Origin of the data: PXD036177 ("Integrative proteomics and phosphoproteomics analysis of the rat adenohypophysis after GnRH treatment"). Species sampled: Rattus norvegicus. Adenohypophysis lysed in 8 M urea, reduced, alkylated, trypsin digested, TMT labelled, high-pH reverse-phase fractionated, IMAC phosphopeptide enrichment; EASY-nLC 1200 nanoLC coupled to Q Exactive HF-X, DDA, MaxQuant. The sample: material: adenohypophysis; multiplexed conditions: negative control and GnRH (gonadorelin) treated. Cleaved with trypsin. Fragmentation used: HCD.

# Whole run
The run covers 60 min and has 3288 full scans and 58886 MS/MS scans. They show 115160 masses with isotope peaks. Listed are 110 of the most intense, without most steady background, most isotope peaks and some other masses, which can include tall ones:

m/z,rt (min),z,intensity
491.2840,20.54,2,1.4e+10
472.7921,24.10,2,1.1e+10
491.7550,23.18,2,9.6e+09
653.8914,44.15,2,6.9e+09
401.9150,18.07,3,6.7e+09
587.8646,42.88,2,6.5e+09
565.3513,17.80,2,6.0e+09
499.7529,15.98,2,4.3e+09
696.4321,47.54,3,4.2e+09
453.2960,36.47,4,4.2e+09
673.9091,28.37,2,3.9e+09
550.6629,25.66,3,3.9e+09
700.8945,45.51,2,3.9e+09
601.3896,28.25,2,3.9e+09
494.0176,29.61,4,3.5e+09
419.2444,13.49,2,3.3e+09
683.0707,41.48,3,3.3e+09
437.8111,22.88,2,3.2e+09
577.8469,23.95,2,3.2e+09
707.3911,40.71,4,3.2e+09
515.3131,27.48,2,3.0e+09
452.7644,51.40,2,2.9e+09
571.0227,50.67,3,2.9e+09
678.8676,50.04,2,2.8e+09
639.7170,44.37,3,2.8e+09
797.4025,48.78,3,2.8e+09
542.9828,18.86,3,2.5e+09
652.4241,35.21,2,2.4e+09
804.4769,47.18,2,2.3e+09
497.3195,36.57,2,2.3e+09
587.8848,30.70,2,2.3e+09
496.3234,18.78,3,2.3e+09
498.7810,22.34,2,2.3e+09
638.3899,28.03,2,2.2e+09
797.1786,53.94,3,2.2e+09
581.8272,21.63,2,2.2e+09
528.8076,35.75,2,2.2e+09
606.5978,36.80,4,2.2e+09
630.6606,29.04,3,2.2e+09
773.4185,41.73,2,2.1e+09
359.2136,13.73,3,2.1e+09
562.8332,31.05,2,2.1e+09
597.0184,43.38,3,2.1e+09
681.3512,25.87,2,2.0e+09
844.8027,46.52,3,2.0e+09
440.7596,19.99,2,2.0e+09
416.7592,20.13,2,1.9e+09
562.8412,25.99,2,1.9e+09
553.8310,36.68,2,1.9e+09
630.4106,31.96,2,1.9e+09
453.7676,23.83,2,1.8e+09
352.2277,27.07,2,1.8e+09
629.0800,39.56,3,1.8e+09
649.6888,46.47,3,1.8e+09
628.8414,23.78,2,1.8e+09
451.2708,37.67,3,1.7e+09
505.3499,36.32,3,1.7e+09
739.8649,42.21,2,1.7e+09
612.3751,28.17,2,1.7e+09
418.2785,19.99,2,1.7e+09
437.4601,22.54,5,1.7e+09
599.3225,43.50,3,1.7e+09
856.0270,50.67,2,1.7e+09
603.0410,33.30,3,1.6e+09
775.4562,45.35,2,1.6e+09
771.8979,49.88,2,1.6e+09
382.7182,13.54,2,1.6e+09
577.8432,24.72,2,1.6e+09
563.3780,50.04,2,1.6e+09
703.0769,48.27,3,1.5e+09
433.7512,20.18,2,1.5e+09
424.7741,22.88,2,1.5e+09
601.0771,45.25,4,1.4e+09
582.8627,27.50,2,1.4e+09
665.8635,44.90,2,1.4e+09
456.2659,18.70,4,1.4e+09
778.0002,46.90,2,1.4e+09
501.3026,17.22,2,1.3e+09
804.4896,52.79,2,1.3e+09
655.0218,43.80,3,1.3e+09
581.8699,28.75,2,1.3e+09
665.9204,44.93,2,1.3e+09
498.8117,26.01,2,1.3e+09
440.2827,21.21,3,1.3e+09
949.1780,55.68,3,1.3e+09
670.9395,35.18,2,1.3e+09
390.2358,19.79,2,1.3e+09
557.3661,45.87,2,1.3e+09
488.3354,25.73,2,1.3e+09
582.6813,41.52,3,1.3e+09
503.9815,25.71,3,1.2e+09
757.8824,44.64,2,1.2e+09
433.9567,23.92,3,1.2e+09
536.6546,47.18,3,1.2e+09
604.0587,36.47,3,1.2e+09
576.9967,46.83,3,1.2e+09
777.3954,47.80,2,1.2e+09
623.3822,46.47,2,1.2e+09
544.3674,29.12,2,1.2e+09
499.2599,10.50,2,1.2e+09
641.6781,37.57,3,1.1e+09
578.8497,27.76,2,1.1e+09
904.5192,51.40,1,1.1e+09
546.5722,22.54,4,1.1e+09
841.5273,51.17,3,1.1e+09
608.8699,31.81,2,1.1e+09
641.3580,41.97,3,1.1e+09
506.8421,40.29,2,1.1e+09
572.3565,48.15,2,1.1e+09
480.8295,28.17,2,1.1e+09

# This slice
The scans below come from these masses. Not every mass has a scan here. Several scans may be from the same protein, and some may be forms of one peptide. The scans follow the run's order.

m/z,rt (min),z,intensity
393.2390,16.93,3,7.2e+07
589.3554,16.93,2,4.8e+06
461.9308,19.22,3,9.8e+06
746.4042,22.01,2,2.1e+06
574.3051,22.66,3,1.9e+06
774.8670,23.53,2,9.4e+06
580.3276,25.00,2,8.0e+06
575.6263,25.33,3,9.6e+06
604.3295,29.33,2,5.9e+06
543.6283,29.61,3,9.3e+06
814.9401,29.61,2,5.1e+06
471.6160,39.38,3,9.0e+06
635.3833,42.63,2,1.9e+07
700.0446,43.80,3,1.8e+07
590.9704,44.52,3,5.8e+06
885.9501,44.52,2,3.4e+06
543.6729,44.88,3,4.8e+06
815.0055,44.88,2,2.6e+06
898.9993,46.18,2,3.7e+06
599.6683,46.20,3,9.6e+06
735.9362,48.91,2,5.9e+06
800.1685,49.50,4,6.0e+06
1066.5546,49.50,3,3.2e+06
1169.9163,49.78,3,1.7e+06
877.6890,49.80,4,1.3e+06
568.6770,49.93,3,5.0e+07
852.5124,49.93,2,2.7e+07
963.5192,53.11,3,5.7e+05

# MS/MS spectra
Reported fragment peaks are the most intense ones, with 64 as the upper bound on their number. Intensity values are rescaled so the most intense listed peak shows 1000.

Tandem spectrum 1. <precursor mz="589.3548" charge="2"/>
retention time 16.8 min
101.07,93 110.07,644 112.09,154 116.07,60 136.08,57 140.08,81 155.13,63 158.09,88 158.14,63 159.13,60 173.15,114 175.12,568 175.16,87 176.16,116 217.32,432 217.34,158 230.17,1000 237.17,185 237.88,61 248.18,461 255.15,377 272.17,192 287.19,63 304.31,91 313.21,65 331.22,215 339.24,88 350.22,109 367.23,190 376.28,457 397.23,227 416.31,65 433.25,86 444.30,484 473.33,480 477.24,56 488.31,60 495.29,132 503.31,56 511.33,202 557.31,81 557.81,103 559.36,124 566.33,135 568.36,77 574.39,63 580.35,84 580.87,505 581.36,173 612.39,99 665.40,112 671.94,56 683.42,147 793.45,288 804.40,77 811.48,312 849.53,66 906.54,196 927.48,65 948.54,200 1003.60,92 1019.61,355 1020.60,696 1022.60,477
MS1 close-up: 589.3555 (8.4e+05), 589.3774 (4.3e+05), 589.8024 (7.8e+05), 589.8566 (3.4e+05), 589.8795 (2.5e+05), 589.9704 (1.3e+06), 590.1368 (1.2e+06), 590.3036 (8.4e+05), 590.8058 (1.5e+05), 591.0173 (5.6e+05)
Annotation: imm. Q = 101.07; imm. H = 110.07; imm. R-NH3 = 112.09; y1-NH3 = 158.09; y1 = 175.12; whole tag = 230.17; y2-NH3 = 255.15; y2 = 272.17; a1 = 339.24; b1 = 367.23; b5 2+ = 397.23; b2 = 495.29; b3 = 566.33; precursor-H2O 2+ = 580.35; y5 = 612.39; b4 = 665.40; y6 = 683.42; b5 = 793.45; y7 = 811.48; b6 = 906.54; b7 = 1003.60
Peptide: (+229.16)-HQAVQLPR
Certainty: 99%
Protein: Polypyrimidine tract-binding protein 3 (Ptbp3, Q9Z118)

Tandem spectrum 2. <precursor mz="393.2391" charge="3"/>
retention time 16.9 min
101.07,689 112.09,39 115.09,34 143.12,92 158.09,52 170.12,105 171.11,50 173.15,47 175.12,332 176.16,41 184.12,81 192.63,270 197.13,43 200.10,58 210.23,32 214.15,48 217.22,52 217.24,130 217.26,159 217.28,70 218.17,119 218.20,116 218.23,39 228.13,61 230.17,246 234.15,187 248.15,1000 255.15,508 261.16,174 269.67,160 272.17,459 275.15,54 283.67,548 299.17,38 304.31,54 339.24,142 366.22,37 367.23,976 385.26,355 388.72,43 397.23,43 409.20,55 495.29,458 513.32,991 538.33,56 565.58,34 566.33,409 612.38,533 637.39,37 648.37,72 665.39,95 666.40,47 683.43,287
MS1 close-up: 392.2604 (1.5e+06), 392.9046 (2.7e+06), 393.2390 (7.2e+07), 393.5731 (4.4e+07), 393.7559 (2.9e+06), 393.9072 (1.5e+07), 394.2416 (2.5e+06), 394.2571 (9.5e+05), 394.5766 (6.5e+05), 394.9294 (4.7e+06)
Same neutral mass as scan 1, in a different charge state and at about the same time. Shared peaks include scan 1's b2, b3, b4, b5 2+, y1, y2, y5 and y6.
Annotation: imm. Q = 101.07; imm. R-NH3 = 112.09; int. AV-CO = 143.12; y1-NH3 = 158.09; int. AV = 171.11; y1 = 175.12; b1 2+ = 184.12; int. QA = 200.10; int. VQ = 228.13; whole tag = 230.17; b2 2+ = 248.15; y2-NH3 = 255.15; y2 = 272.17; b3-NH3 2+ = 275.15; b3 2+ = 283.67; int. QAV = 299.17; a1 = 339.24; b1 = 367.23; y3 = 385.26; b5-NH3 2+ = 388.72; b5 2+ = 397.23; b2 = 495.29; y4 = 513.32; a3 = 538.33; b3 = 566.33; y5 = 612.38; b4-NH3 = 648.37; b4 = 665.39; y6 = 683.43
Peptide: (+229.16)-HQAVQLPR
Certainty: 99%
Protein: Polypyrimidine tract-binding protein 3 (Ptbp3, Q9Z118)

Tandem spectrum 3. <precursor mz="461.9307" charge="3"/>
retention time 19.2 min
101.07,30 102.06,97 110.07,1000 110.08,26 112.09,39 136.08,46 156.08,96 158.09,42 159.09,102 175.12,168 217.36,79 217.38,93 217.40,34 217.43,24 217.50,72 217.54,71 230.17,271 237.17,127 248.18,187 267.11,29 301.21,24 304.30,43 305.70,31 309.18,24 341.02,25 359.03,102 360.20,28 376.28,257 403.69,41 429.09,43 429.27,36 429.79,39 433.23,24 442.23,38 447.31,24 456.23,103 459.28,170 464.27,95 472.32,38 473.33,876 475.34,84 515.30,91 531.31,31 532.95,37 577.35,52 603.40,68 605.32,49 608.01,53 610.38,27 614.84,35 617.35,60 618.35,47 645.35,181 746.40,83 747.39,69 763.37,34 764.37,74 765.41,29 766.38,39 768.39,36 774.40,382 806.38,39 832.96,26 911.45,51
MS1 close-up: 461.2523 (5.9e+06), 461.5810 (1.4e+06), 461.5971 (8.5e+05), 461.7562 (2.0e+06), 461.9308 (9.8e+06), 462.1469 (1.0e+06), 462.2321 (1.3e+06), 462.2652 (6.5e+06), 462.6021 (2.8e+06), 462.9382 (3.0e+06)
Annotation: imm. Q = 101.07; imm. E = 102.06; imm. H = 110.07; imm. W = 159.09; whole tag = 230.17; y2 2+ = 237.17; int. EH = 267.11; y3 2+ = 305.70; y1 = 376.28; b5 2+ = 456.23; b2 = 459.28; y2 = 473.33; y3 = 610.38; a3 = 617.35; b3 = 645.35; a4 = 746.40; b4 = 774.40; b5 = 911.45
Peptide: (+229.16)-TQWEHPK(+229.16)
Certainty: 90%
Protein: WW domain-containing oxidoreductase (AABR07043897.1, A0ABK0L3D1)

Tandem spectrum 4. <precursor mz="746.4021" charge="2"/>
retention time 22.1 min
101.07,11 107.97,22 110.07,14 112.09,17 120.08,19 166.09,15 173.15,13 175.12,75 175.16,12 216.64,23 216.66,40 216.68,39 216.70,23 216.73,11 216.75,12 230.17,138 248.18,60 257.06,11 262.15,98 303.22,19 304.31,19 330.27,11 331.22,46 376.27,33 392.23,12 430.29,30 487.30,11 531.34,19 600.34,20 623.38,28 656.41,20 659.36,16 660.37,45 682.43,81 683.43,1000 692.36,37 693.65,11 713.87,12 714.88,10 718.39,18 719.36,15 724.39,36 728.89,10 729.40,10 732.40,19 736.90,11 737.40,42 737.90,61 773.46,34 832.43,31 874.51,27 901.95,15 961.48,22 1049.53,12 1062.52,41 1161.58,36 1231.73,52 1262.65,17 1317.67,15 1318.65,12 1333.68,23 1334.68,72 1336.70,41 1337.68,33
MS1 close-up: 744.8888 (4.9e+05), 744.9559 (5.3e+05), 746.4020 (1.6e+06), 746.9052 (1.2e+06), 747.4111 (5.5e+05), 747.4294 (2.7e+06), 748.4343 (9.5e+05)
Annotation: imm. Q = 101.07; imm. R-NH3 = 112.09; y1 = 175.12; whole tag = 230.17; a1 = 303.22; b1 = 331.22; b2 = 430.29; b3 = 531.34; b4 = 660.37; precursor-H2O 2+ = 737.40; precursor-NH3 2+ = 737.90; b5 = 773.46; y7 = 832.43; b6 = 874.51; y8 = 961.48; y9 = 1062.52; y10 = 1161.58; b10 = 1317.67
Peptide: (+229.16)-TVTELTSQNNR
Certainty: 99%
Protein: Conserved oligomeric Golgi complex subunit 3 (Cog3, A0ABK0LEZ8)

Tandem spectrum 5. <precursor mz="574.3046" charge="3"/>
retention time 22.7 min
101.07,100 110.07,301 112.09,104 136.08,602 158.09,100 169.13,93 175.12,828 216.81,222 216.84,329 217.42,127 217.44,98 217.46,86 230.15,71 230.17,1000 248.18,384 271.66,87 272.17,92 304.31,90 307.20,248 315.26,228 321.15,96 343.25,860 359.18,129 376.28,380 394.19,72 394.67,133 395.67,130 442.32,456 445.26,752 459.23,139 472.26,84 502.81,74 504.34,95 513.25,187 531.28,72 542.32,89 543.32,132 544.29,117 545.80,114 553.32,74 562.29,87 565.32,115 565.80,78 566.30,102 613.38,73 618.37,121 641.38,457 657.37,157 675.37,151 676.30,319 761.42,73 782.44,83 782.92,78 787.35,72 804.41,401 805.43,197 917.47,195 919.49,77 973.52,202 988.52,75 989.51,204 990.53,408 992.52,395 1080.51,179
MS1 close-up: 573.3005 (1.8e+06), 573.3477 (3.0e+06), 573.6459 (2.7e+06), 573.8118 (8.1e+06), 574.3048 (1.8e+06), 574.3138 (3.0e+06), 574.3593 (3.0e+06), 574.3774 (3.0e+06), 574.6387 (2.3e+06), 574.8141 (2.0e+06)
Annotation: imm. Q = 101.07; imm. H = 110.07; imm. R-NH3 = 112.09; imm. Y = 136.08; y1-NH3 = 158.09; y1 = 175.12; whole tag = 230.17; b2 = 445.26; y7 2+ = 459.23; y4 = 513.25; b3 = 542.32; a4 = 613.38; b4 = 641.38; y5 = 676.30; y6-NH3 = 787.35; y7 = 917.47; y8 = 1080.51
Peptide: (+229.16)-SQPVYIQYSNHR
Certainty: 99%
Protein: Polypyrimidine tract-binding protein 3 (Ptbp3, Q9Z118)

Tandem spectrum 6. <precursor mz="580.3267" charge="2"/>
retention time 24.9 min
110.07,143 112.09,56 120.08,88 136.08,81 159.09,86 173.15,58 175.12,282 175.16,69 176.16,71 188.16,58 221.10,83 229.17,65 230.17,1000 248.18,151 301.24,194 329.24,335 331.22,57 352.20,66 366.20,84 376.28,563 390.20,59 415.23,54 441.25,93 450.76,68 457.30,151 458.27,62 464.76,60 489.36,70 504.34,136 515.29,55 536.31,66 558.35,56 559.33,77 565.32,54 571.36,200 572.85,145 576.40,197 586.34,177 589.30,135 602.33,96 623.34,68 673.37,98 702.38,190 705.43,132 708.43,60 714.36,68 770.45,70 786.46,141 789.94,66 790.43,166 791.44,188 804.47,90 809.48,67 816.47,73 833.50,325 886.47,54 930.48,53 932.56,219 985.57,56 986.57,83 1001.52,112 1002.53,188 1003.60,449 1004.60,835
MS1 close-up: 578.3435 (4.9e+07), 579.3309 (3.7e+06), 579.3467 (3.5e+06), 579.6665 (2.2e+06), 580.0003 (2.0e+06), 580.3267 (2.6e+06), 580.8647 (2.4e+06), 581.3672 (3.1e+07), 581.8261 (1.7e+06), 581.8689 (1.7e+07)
Annotation: imm. R-NH3 = 112.09; y1 = 175.12; whole tag = 230.17; b1 = 390.20; y4-NH3 = 441.25; y4 = 458.27; y5 = 571.36; b3 = 589.30; b4 = 702.38; y7 = 770.45; b6 = 886.47
Peptide: (+229.16)-C(+57.02)AQLPSVR
Certainty: 90%
Protein: tRNA-dihydrouridine(47) synthase [NAD(P)(+)]-like (Dus3l, Q3KRC5)

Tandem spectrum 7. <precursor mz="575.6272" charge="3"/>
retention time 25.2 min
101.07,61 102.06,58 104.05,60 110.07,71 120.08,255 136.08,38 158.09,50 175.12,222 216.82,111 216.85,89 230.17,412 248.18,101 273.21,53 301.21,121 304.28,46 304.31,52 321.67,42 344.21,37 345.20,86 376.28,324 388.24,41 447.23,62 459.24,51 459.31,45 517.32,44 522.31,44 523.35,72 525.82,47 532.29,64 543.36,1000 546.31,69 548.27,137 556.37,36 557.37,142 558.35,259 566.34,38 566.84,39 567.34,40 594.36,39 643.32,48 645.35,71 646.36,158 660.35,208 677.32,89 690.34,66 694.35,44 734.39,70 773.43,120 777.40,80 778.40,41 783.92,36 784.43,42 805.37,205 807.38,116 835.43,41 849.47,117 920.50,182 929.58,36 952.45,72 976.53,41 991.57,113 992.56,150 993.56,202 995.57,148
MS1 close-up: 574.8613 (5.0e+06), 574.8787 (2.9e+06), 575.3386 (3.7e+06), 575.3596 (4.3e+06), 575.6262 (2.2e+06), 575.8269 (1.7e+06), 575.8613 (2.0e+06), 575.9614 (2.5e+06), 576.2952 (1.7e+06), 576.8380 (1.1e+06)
Annotation: imm. Q = 101.07; imm. E = 102.06; imm. F = 120.08; y1-NH3 = 158.09; y1 = 175.12; whole tag = 230.17; y5-H2O 2+ = 321.67; b2 = 388.24; y4 = 532.29; b3 = 548.27; y5-NH3 = 643.32; y5 = 660.35; b4 = 677.32; y6 = 773.43; b5 = 805.37; y7 = 920.50; b6 = 952.45
Peptide: (+229.16)-SAC(+57.02)EQFIQQQTR
Certainty: 98%
Protein: Conserved oligomeric Golgi complex subunit 3 (Cog3, A0ABK0LEZ8)

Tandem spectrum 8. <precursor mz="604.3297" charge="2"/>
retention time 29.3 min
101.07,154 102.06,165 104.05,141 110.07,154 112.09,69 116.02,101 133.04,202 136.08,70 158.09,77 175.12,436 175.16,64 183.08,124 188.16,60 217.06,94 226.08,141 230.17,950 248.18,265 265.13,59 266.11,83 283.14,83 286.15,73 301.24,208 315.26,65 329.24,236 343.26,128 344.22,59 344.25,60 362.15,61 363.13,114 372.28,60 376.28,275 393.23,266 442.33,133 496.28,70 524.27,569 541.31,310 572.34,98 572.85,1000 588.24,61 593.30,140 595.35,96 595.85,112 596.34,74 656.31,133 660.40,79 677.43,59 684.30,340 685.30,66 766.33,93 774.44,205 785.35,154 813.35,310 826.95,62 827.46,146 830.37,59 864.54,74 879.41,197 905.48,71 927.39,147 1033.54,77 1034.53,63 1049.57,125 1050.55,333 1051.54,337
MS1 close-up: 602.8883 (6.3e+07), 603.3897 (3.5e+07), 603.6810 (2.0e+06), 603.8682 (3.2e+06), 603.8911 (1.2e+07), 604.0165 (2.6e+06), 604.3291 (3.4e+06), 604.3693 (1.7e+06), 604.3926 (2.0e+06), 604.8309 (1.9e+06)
Annotation: imm. Q = 101.07; imm. M = 104.05; imm. R-NH3 = 112.09; y1-NH3 = 158.09; y1 = 175.12; whole tag = 230.17; y2-NH3 = 286.15; a1 = 301.24; b1 = 329.24; b2 = 442.33; b4 = 660.40; y6 = 766.33; b5 = 774.44; y7 = 879.41; b6 = 905.48; b7 = 1033.54
Peptide: (+229.16)-VLMSNMQR
Certainty: 99%
Protein: MTCL family member 3 (Mtcl3, A0ABK0L8H3)

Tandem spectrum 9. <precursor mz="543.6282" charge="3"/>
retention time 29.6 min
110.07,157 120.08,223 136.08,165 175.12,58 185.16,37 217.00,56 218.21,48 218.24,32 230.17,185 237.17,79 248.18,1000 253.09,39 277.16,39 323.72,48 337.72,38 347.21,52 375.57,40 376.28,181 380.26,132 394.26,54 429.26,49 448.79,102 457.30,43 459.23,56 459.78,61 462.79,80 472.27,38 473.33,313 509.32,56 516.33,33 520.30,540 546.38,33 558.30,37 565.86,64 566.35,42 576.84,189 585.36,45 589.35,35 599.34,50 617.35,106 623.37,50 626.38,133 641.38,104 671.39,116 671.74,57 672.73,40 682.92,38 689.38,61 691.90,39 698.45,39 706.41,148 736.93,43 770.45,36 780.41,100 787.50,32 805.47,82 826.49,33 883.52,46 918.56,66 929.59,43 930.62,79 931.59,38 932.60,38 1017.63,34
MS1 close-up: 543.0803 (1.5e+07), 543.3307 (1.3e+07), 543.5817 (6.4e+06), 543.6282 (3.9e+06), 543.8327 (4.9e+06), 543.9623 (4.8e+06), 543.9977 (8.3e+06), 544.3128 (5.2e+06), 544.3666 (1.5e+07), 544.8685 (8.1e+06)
Annotation: imm. F = 120.08; imm. Y = 136.08; whole tag = 230.17; y2 2+ = 237.17; y1 = 376.28; y2 = 473.33; a4 = 589.35; b4-H2O = 599.34; b4 = 617.35; b5 = 780.41
Peptide: (+229.16)-AQSTYFNDPK(+229.16)
Certainty: 98%
Protein: Proprotein convertase subtilisin/kexin type 5 (Pcsk5, P41413)

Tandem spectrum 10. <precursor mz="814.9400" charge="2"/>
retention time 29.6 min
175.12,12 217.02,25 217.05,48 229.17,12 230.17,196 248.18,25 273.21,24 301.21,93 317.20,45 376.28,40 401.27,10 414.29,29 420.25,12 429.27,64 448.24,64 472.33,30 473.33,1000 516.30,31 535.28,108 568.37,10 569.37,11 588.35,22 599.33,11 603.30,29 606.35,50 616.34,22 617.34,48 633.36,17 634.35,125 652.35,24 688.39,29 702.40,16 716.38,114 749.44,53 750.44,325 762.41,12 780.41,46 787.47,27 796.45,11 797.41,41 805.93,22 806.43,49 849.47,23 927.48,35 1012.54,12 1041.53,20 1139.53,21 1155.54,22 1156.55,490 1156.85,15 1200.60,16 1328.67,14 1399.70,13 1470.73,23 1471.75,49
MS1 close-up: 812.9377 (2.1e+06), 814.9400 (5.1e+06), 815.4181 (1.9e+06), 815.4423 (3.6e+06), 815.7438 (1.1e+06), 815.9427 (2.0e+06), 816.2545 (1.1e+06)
The same neutral mass as scan 9, in a different charge state and at about the same time. The peaks in common include scan 9's b4, b5, y1 and y2.
Annotation: whole tag = 230.17; a1 = 273.21; b1 = 301.21; y1 = 376.28; a2 = 401.27; b2 = 429.27; y2 = 473.33; b3 = 516.30; y3 = 588.35; b4-H2O = 599.33; b4 = 617.34; y4 = 702.40; b5-H2O = 762.41; b5 = 780.41; precursor-H2O 2+ = 805.93; y5 = 849.47; b6 = 927.48; b7 = 1041.53; b8 = 1156.55; y8 = 1200.60; y9 = 1328.67
Peptide: (+229.16)-AQSTYFNDPK(+229.16)
Certainty: 99%
Protein: Proprotein convertase subtilisin/kexin type 5 (Pcsk5, P41413)

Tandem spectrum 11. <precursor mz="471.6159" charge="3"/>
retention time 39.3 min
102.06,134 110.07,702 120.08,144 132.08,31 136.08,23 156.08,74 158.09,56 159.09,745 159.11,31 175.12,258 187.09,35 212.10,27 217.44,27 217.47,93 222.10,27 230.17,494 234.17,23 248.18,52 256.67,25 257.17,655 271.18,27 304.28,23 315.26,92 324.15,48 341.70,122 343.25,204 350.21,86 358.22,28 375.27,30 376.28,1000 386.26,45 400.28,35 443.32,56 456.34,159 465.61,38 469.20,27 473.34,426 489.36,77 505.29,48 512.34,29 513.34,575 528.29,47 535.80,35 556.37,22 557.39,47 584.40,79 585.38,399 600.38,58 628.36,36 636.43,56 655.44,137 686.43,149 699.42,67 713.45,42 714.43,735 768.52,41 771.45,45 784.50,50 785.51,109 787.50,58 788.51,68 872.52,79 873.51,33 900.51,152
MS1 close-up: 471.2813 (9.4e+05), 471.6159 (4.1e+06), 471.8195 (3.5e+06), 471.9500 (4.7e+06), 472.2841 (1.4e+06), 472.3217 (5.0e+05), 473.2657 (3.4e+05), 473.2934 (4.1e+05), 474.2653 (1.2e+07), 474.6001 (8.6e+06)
Annotation: imm. E = 102.06; imm. H = 110.07; imm. W = 159.09; whole tag = 230.17; y2 2+ = 257.17; a1 = 315.26; int. WH = 324.15; y3-NH3 2+ = 341.70; b1 = 343.25; y3 2+ = 350.21; y1 = 376.28; b2 = 456.34; precursor-H2O 3+ = 465.61; y2 = 513.34; y6 2+ = 535.80; a3 = 557.39; b3 = 585.38; a4 = 686.43; y3 = 699.42; b4 = 714.43; a5 = 872.52; b5 = 900.51
Peptide: (+229.16)-ILEEWHK(+229.16)
Certainty: 99%
Protein: WW domain-containing oxidoreductase (AABR07043897.1, A0ABK0L3D1)

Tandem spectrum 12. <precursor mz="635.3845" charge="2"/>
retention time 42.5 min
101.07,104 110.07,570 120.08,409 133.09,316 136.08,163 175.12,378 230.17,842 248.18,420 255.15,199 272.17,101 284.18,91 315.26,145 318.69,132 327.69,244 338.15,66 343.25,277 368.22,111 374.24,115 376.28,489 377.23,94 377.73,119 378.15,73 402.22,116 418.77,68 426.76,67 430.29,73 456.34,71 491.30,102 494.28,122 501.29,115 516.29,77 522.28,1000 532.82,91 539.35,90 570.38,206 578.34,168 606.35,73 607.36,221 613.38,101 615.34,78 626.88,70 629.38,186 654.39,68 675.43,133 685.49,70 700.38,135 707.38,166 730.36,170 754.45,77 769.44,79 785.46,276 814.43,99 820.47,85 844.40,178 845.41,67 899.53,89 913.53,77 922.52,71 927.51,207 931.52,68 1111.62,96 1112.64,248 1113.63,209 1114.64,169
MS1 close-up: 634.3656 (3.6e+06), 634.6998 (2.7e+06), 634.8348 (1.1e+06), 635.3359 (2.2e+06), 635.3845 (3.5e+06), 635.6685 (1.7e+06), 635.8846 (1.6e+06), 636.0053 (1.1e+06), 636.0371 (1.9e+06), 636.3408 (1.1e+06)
Annotation: y1 = 175.12; whole tag = 230.17; y2-NH3 = 255.15; y2 = 272.17; a1 = 315.26; b1 = 343.25; b2 = 456.34; b3 = 570.38; y6 = 700.38; y7 = 814.43; b6 = 899.53; y8 = 927.51
Peptide: (+229.16)-ILNPMTVPR
Certainty: 85%
Protein: Conserved oligomeric Golgi complex subunit 3 (Cog3, A0ABK0LEZ8)

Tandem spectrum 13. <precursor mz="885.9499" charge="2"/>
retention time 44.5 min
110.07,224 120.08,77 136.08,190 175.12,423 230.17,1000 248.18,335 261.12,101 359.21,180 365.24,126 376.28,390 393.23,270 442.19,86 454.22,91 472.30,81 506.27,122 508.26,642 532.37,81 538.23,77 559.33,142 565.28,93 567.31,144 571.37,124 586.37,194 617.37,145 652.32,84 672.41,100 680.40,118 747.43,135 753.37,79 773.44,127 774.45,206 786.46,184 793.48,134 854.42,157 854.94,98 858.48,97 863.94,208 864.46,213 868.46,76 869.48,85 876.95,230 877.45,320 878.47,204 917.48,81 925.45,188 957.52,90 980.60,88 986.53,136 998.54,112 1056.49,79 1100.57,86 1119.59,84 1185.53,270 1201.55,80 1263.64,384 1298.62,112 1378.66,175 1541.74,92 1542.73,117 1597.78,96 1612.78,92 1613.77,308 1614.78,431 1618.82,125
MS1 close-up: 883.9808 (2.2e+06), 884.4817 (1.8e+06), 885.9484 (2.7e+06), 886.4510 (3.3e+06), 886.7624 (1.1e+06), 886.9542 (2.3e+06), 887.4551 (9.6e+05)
Annotation: imm. Y = 136.08; y1 = 175.12; whole tag = 230.17; a1 = 365.24; b1 = 393.23; b2 = 508.26; b3 = 565.28; y5 = 586.37; b4 = 652.32; b5 = 753.37; b6 = 854.42; precursor-H2O 2+ = 876.95; precursor-NH3 2+ = 877.45; y8 = 917.48; b7 = 925.45; b8 = 1056.49; y10 = 1119.59; b9 = 1185.53; y12 = 1263.64; b10 = 1298.62; y13 = 1378.66
Peptide: (+229.16)-YDGSTTAMEILQGR
Certainty: 99%
Protein: WW domain-containing oxidoreductase (AABR07043897.1, A0ABK0L3D1)

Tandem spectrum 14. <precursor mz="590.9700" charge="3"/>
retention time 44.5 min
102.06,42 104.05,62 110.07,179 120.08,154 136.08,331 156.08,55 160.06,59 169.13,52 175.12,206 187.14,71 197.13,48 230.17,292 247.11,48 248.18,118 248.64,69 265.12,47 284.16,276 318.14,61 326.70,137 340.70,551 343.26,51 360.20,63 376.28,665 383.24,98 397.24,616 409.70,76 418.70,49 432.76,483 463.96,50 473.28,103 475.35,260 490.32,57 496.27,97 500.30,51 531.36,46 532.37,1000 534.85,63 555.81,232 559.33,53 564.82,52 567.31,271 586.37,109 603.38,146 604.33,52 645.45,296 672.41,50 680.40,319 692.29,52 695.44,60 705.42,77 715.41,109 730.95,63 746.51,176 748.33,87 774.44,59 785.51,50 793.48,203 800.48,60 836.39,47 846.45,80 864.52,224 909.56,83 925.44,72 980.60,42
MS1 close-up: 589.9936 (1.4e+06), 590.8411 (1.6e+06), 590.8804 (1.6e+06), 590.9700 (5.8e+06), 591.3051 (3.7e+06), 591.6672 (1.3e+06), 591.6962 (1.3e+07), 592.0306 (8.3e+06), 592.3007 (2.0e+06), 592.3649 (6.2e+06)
Same neutral mass as scan 13, at another charge and at about the same time. Shared peaks include scan 13's b7, y1 and y5.
Annotation: imm. E = 102.06; imm. M = 104.05; imm. Y = 136.08; y1 = 175.12; whole tag = 230.17; y3 = 360.20; y4 = 473.28; y5 = 586.37; y6 = 715.41; b6-H2O = 836.39; y7 = 846.45; b7 = 925.44
Peptide: (+229.16)-YDGSTTAMEILQGR
Certainty: 90%
Protein: WW domain-containing oxidoreductase (AABR07043897.1, A0ABK0L3D1)
Likely co-fragmented peptide: (+229.16)-EHALLAYTLGVK(+229.16) [z=3] - y1 = 376.28; y2 = 475.35; b2 = 496.27; y3 = 532.37; b3 = 567.31; y4 = 645.45; b4 = 680.40; b5 = 793.48; b6 = 864.52; y6 = 909.56; y7 = 980.60

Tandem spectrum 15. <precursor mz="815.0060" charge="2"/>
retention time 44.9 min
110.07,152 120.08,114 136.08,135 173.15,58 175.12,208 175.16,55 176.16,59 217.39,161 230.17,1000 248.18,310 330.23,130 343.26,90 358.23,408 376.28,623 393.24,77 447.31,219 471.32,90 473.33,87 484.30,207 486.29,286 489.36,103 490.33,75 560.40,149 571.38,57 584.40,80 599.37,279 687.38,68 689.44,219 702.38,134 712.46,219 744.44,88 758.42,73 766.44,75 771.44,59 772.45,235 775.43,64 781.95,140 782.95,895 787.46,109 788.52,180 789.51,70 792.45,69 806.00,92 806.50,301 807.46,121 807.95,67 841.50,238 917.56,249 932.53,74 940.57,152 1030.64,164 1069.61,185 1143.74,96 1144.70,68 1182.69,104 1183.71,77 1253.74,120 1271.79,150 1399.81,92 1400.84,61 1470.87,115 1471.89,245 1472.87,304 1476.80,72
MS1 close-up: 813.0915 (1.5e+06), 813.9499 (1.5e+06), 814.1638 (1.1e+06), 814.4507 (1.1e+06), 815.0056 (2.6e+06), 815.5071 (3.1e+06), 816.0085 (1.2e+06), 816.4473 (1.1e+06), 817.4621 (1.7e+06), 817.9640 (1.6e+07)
Annotation: whole tag = 230.17; a1 = 330.23; b1 = 358.23; y1 = 376.28; y2 = 447.31; b2 = 486.29; y3 = 560.40; a3 = 571.38; b3 = 599.37; y4 = 689.44; b4 = 712.46; y5 = 788.52; precursor-H2O 2+ = 806.00; precursor-NH3 2+ = 806.50; b5 = 841.50; y6 = 917.56; b6 = 940.57; y7 = 1030.64; b7 = 1069.61; y8 = 1143.74; b8 = 1182.69; b9 = 1253.74; y9 = 1271.79
Peptide: (+229.16)-QQLIEVEIAK(+229.16)
Certainty: 99%
Protein: MTCL family member 3 (Mtcl3, A0ABK0L8H3)

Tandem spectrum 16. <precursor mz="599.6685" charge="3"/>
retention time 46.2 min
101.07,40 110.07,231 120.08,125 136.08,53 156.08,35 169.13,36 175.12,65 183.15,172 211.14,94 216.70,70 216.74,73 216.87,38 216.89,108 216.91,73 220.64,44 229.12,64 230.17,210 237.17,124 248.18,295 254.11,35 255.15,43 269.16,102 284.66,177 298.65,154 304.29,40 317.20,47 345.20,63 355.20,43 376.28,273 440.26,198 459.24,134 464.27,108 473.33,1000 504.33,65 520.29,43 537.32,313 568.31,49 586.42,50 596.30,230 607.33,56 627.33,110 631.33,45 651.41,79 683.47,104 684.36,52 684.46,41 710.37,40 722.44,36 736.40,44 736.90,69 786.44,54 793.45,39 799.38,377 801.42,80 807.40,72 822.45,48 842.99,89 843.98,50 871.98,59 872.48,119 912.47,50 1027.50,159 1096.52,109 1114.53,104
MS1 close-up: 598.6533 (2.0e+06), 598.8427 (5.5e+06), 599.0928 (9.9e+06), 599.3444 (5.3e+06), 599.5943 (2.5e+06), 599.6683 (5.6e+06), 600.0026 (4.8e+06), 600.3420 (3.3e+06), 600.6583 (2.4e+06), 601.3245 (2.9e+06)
Annotation: imm. F = 120.08; imm. Y = 136.08; whole tag = 230.17; y2 2+ = 237.17; b1 = 317.20; y1 = 376.28; b2 = 464.27; y2 = 473.33; y3 = 586.42; b3 = 627.33; y4 = 683.47; b4 = 684.36; b5 = 799.38; b6 = 912.47; b7 = 1027.50; b8-H2O = 1096.52; b8 = 1114.53
Peptide: (+229.16)-SFYGDLDSPLPK(+229.16)
Certainty: 99%
Protein: MTCL family member 3 (Mtcl3, A0ABK0L8H3)

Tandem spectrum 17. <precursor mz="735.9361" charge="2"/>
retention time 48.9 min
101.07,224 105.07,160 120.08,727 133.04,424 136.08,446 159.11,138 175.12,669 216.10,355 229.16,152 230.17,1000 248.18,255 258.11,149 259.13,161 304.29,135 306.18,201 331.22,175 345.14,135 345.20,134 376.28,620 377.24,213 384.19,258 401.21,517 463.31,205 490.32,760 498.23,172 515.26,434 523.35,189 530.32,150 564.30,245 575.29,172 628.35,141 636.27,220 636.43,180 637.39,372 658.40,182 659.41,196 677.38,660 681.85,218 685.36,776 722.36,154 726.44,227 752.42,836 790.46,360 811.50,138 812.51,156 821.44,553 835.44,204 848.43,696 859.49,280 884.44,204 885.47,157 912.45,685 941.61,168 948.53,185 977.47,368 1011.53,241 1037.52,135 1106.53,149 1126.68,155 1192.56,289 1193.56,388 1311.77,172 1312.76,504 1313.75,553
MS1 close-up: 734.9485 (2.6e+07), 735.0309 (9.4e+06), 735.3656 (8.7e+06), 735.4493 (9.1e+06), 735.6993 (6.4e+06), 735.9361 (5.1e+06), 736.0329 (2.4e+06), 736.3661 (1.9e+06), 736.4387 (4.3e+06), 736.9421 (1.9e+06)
Annotation: imm. F = 120.08; whole tag = 230.17; b1 = 345.20; y1 = 376.28; y2 = 523.35; b3 = 575.29; y3 = 636.43; b4 = 722.36; b5 = 835.44; b6 = 948.53; y7 = 1126.68
Peptide: (+229.16)-DTEFILFK(+229.16)
Certainty: 75%
Protein: Conserved oligomeric Golgi complex subunit 3 (Cog3, A0ABK0LEZ8), if the peptide is right

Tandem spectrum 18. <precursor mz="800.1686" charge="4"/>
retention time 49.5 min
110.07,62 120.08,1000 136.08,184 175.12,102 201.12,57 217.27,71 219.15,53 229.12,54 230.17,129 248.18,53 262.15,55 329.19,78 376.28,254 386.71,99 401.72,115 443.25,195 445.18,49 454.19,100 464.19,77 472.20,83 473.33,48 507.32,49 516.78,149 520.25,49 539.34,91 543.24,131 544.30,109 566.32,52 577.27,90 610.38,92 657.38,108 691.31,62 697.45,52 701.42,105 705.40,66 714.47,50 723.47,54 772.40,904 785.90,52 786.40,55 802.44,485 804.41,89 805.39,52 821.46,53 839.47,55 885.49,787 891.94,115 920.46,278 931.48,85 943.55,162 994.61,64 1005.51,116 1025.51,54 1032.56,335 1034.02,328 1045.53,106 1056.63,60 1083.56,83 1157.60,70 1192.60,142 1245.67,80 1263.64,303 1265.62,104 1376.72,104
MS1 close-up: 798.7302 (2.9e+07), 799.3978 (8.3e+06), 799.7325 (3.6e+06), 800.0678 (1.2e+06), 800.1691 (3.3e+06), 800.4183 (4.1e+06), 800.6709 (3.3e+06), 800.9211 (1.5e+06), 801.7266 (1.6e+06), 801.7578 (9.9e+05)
Annotation: imm. H = 110.07; imm. F = 120.08; y1 = 175.12; int. SL = 201.12; int. ID = 229.12; whole tag = 230.17; y2 = 262.15; y8 2+ = 401.72; int. PDGHI = 520.25; b4 = 544.30; b5 = 657.38; y7 = 705.40; b6 = 772.40; y15 2+ = 785.90; y15 2+ M+1 = 786.40; y8 = 802.44; b7 = 885.49; y17 2+ = 891.94; y18 2+ = 920.46; y9 = 931.48; y20 2+ = 1005.51; y21-NH3 2+ = 1025.51; b8 = 1032.56; y21 2+ = 1034.02; y10 = 1045.53; y22 2+ = 1083.56; y11 = 1192.60; b11 = 1245.67; y12 = 1263.64; y13 = 1376.72
Peptide: (+229.16)-EAGGIDLFVGGIGPDGHIAFNEPGSSLVSR
Certainty: 99%
Protein: Glucosamine-6-phosphate isomerase (Gnpda2, F7FL82)

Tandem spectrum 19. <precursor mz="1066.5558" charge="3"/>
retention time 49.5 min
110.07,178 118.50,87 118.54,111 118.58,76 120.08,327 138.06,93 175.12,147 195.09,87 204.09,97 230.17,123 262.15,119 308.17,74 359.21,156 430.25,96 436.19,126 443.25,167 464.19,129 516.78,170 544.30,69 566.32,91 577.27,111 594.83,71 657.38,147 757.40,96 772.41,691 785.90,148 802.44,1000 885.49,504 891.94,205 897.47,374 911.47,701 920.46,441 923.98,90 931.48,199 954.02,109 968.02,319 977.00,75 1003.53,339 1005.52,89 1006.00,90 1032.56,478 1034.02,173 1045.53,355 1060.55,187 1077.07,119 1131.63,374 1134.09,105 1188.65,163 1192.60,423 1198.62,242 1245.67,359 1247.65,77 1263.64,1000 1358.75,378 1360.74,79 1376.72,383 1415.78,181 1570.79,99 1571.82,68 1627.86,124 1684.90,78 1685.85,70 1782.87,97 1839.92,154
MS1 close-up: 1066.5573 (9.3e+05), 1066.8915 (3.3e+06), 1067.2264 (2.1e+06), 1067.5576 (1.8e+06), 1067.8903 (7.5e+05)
Same neutral mass as scan 18, at another charge and at about the same time. Shared peaks include scan 18's y11, y12, y13, y15 2+, y17 2+, y18 2+, y20 2+ and y21 2+.
Annotation: imm. H = 110.07; imm. F = 120.08; y1 = 175.12; int. GH = 195.09; whole tag = 230.17; y2 = 262.15; int. GHI = 308.17; b1 = 359.21; b2 = 430.25; b4 = 544.30; b5 = 657.38; y14 2+ = 757.40; b6 = 772.41; y15 2+ = 785.90; y8 = 802.44; b7 = 885.49; y17 2+ = 891.94; b17 2+ = 911.47; y18 2+ = 920.46; y9 = 931.48; b18 2+ = 968.02; y19 2+ = 977.00; b19 2+ = 1003.53; y20 2+ = 1005.52; b8 = 1032.56; y21 2+ = 1034.02; y10 = 1045.53; precursor-H2O 3+ = 1060.55; b20 2+ = 1077.07; b9 = 1131.63; b21 2+ = 1134.09; b10 = 1188.65; y11 = 1192.60; b22 2+ = 1198.62; b11 = 1245.67; y12 = 1263.64; b12 = 1358.75; y13 = 1376.72; b13 = 1415.78; y15 = 1570.79; b15 = 1627.86; y17 = 1782.87; y18 = 1839.92
Peptide: (+229.16)-EAGGIDLFVGGIGPDGHIAFNEPGSSLVSR
Certainty: 99%
Protein: Glucosamine-6-phosphate isomerase (Gnpda2, F7FL82)

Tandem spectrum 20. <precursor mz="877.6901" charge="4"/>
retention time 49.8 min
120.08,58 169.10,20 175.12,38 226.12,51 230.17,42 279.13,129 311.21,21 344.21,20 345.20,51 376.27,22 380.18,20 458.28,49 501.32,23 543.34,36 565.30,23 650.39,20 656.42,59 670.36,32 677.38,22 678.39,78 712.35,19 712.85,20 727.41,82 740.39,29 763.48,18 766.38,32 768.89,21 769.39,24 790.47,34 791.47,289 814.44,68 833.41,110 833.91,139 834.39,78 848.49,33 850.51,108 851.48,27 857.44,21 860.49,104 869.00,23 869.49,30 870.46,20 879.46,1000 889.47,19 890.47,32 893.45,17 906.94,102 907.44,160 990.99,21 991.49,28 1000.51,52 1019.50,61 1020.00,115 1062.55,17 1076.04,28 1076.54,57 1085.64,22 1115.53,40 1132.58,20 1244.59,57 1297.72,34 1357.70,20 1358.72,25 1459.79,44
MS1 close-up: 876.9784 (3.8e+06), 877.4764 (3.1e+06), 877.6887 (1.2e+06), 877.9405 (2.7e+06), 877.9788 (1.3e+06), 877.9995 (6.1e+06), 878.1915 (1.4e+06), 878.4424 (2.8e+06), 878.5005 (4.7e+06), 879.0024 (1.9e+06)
Annotation: imm. F = 120.08; y1 = 175.12; whole tag = 230.17; y5 = 501.32; b10 2+ = 712.35; b10 2+ M+1 = 712.85; y7 = 727.41; b11 2+ = 768.89; b11 2+ M+1 = 769.39; y8 = 814.44; b12 2+ = 833.41; b12 2+ M+1 = 833.91; b13 2+ = 906.94; b13 2+ M+1 = 907.44; b15 2+ = 990.99; b15 2+ M+1 = 991.49; y10 = 1000.51; b16 2+ = 1019.50; b16 2+ M+1 = 1020.00; b17 2+ = 1076.04; b17 2+ M+1 = 1076.54; y11 = 1115.53; b18 2+ = 1132.58
Peptide: (+229.16)-QFRPPMGGYC(+57.02)LEFPAGLIEDGESPEAAALR
Certainty: 90%
Protein: ADP-sugar pyrophosphatase (Nudt5, Q6AY63)

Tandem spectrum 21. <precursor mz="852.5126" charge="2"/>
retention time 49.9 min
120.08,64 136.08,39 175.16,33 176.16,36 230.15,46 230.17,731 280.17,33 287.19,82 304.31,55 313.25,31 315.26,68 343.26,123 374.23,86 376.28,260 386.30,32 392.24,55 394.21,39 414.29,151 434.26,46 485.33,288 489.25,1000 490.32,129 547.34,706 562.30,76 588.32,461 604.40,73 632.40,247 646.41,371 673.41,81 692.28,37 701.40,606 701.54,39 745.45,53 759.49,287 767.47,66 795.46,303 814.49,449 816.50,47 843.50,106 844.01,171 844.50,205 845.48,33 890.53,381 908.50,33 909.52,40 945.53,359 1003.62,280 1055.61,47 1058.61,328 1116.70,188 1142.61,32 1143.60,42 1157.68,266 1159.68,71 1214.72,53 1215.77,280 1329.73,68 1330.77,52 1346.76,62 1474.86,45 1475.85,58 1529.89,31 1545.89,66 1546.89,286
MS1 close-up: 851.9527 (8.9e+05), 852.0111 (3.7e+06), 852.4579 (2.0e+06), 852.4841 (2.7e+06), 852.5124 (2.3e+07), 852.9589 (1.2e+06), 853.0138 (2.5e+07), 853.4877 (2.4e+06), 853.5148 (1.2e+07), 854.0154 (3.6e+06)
Annotation: whole tag = 230.17; b1 = 287.19; b2 = 374.23; y1 = 376.28; b3 = 489.25; y2 = 490.32; y3 = 547.34; b4 = 588.32; y4 = 646.41; a5 = 673.41; b5 = 701.40; y5 = 759.49; b6 = 814.49; precursor-H2O 2+ = 843.50; precursor-H2O 2+ M+1 = 844.01; precursor-H2O 2+ M+2 = 844.50; y6 = 890.53; b7 = 945.53; y7 = 1003.62; b8 = 1058.61; y8 = 1116.70; b9 = 1157.68; y9 = 1215.77
Peptide: (+229.16)-GSDVIIMLVGNK(+229.16)
Certainty: 99%
Protein: Ras-related protein Rab-6A (Rab6a, Q9WVB1)

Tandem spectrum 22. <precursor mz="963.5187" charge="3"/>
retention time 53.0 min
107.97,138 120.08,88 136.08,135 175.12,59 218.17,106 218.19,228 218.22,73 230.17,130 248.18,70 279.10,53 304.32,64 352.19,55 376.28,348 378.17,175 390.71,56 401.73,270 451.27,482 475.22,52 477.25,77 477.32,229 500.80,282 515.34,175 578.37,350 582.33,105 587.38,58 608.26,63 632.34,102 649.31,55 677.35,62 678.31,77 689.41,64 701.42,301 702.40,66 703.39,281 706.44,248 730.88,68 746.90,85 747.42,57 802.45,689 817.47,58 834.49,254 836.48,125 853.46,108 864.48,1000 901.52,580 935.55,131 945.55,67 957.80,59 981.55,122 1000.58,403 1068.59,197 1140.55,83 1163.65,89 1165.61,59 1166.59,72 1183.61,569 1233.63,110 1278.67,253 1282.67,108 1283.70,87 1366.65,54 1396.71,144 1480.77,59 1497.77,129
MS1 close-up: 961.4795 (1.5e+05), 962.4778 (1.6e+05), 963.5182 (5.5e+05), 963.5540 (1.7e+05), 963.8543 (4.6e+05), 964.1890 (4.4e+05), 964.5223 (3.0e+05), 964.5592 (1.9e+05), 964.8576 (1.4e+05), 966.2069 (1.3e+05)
Annotation: imm. F = 120.08; imm. Y = 136.08; whole tag = 230.17; int. YD = 279.10; y1 = 376.28; int. VYD = 378.17; y2 = 477.32; y3 = 578.37; b4 = 632.34; y4-NH3 = 689.41; b5 = 703.39; y4 = 706.44; b6 = 802.45; y5-NH3 = 817.47; y5 = 834.49; b7 = 901.52; y6 = 981.55; b8 = 1000.58; y7 = 1068.59; b9 = 1163.65; y8-H2O = 1165.61; y8-NH3 = 1166.59; y8 = 1183.61; b10 = 1278.67; y9 = 1282.67; y10 = 1396.71; y11-NH3 = 1480.77; y11 = 1497.77
Peptide: (+229.16)-DSTVAVVVYDITNVN(+0.98)SFQQTTK(+229.16)
Certainty: 99%
Protein: Ras-related protein Rab-6A (Rab6a, Q9WVB1)

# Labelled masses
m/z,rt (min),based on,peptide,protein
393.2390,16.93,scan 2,(+229.16)-HQAVQLPR,Ptbp3
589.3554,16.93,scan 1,(+229.16)-HQAVQLPR,Ptbp3
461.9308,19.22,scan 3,(+229.16)-TQWEHPK(+229.16),WW domain-containing oxidoreductase (A0ABK0L3D1)
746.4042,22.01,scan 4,(+229.16)-TVTELTSQNNR,Cog3
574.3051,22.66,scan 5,(+229.16)-SQPVYIQYSNHR,Ptbp3
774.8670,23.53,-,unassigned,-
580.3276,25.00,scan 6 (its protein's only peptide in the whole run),(+229.16)-C(+57.02)AQLPSVR,Dus3l (rests on one peptide)
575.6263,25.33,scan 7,(+229.16)-SAC(+57.02)EQFIQQQTR,Cog3
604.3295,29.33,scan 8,(+229.16)-VLMSNMQR,Mtcl3
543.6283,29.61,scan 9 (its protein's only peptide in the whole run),(+229.16)-AQSTYFNDPK(+229.16),Pcsk5 (rests on one peptide)
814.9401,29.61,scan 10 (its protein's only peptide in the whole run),(+229.16)-AQSTYFNDPK(+229.16),Pcsk5 (rests on one peptide)
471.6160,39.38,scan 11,(+229.16)-ILEEWHK(+229.16),WW domain-containing oxidoreductase (A0ABK0L3D1)
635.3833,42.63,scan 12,(+229.16)-ILNPMTVPR,Cog3
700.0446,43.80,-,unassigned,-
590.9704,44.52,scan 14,(+229.16)-YDGSTTAMEILQGR,WW domain-containing oxidoreductase (A0ABK0L3D1)
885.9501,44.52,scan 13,(+229.16)-YDGSTTAMEILQGR,WW domain-containing oxidoreductase (A0ABK0L3D1)
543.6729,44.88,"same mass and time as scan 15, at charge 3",(+229.16)-QQLIEVEIAK(+229.16),Mtcl3
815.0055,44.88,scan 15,(+229.16)-QQLIEVEIAK(+229.16),Mtcl3
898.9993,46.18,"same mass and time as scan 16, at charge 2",(+229.16)-SFYGDLDSPLPK(+229.16),Mtcl3
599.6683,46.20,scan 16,(+229.16)-SFYGDLDSPLPK(+229.16),Mtcl3
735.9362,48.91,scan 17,(+229.16)-DTEFILFK(+229.16) (uncertain),"Cog3, if the peptide is right"
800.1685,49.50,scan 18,(+229.16)-EAGGIDLFVGGIGPDGHIAFNEPGSSLVSR,Gnpda2
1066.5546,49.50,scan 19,(+229.16)-EAGGIDLFVGGIGPDGHIAFNEPGSSLVSR,Gnpda2
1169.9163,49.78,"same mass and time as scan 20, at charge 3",(+229.16)-QFRPPMGGYC(+57.02)LEFPAGLIEDGESPEAAALR,Nudt5
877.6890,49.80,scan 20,(+229.16)-QFRPPMGGYC(+57.02)LEFPAGLIEDGESPEAAALR,Nudt5
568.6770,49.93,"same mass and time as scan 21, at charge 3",(+229.16)-GSDVIIMLVGNK(+229.16),Rab6a
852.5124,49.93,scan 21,(+229.16)-GSDVIIMLVGNK(+229.16),Rab6a
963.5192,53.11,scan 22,(+229.16)-DSTVAVVVYDITNVN(+0.98)SFQQTTK(+229.16),Rab6a

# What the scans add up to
- Scans 1, 2 and 5: 2 peptides of Polypyrimidine tract-binding protein 3 (Ptbp3, Q9Z118). These scans cover residues 94-105 and 403-410 of its 523 residues.
- Scans 3, 11, 13 and 14: 3 peptides of WW domain-containing oxidoreductase (AABR07043897.1, A0ABK0L3D1). These scans cover residues 42-48, 107-120 and 168-174 of its 426 residues.
- Scans 4, 7 and 12: 3 peptides of Conserved oligomeric Golgi complex subunit 3 (Cog3, A0ABK0LEZ8). These scans cover residues 416-426, 715-723 and 761-772 of its 887 residues. Scan 17 may belong here too.
- Scans 8, 15 and 16: 3 peptides of MTCL family member 3 (Mtcl3, A0ABK0L8H3). These scans cover residues 471-480, 559-570 and 725-732 of its 974 residues.
- Scans 21 and 22: 2 peptides of Ras-related protein Rab-6A (Rab6a, Q9WVB1). These scans cover residues 85-106 and 116-127 of its 208 residues.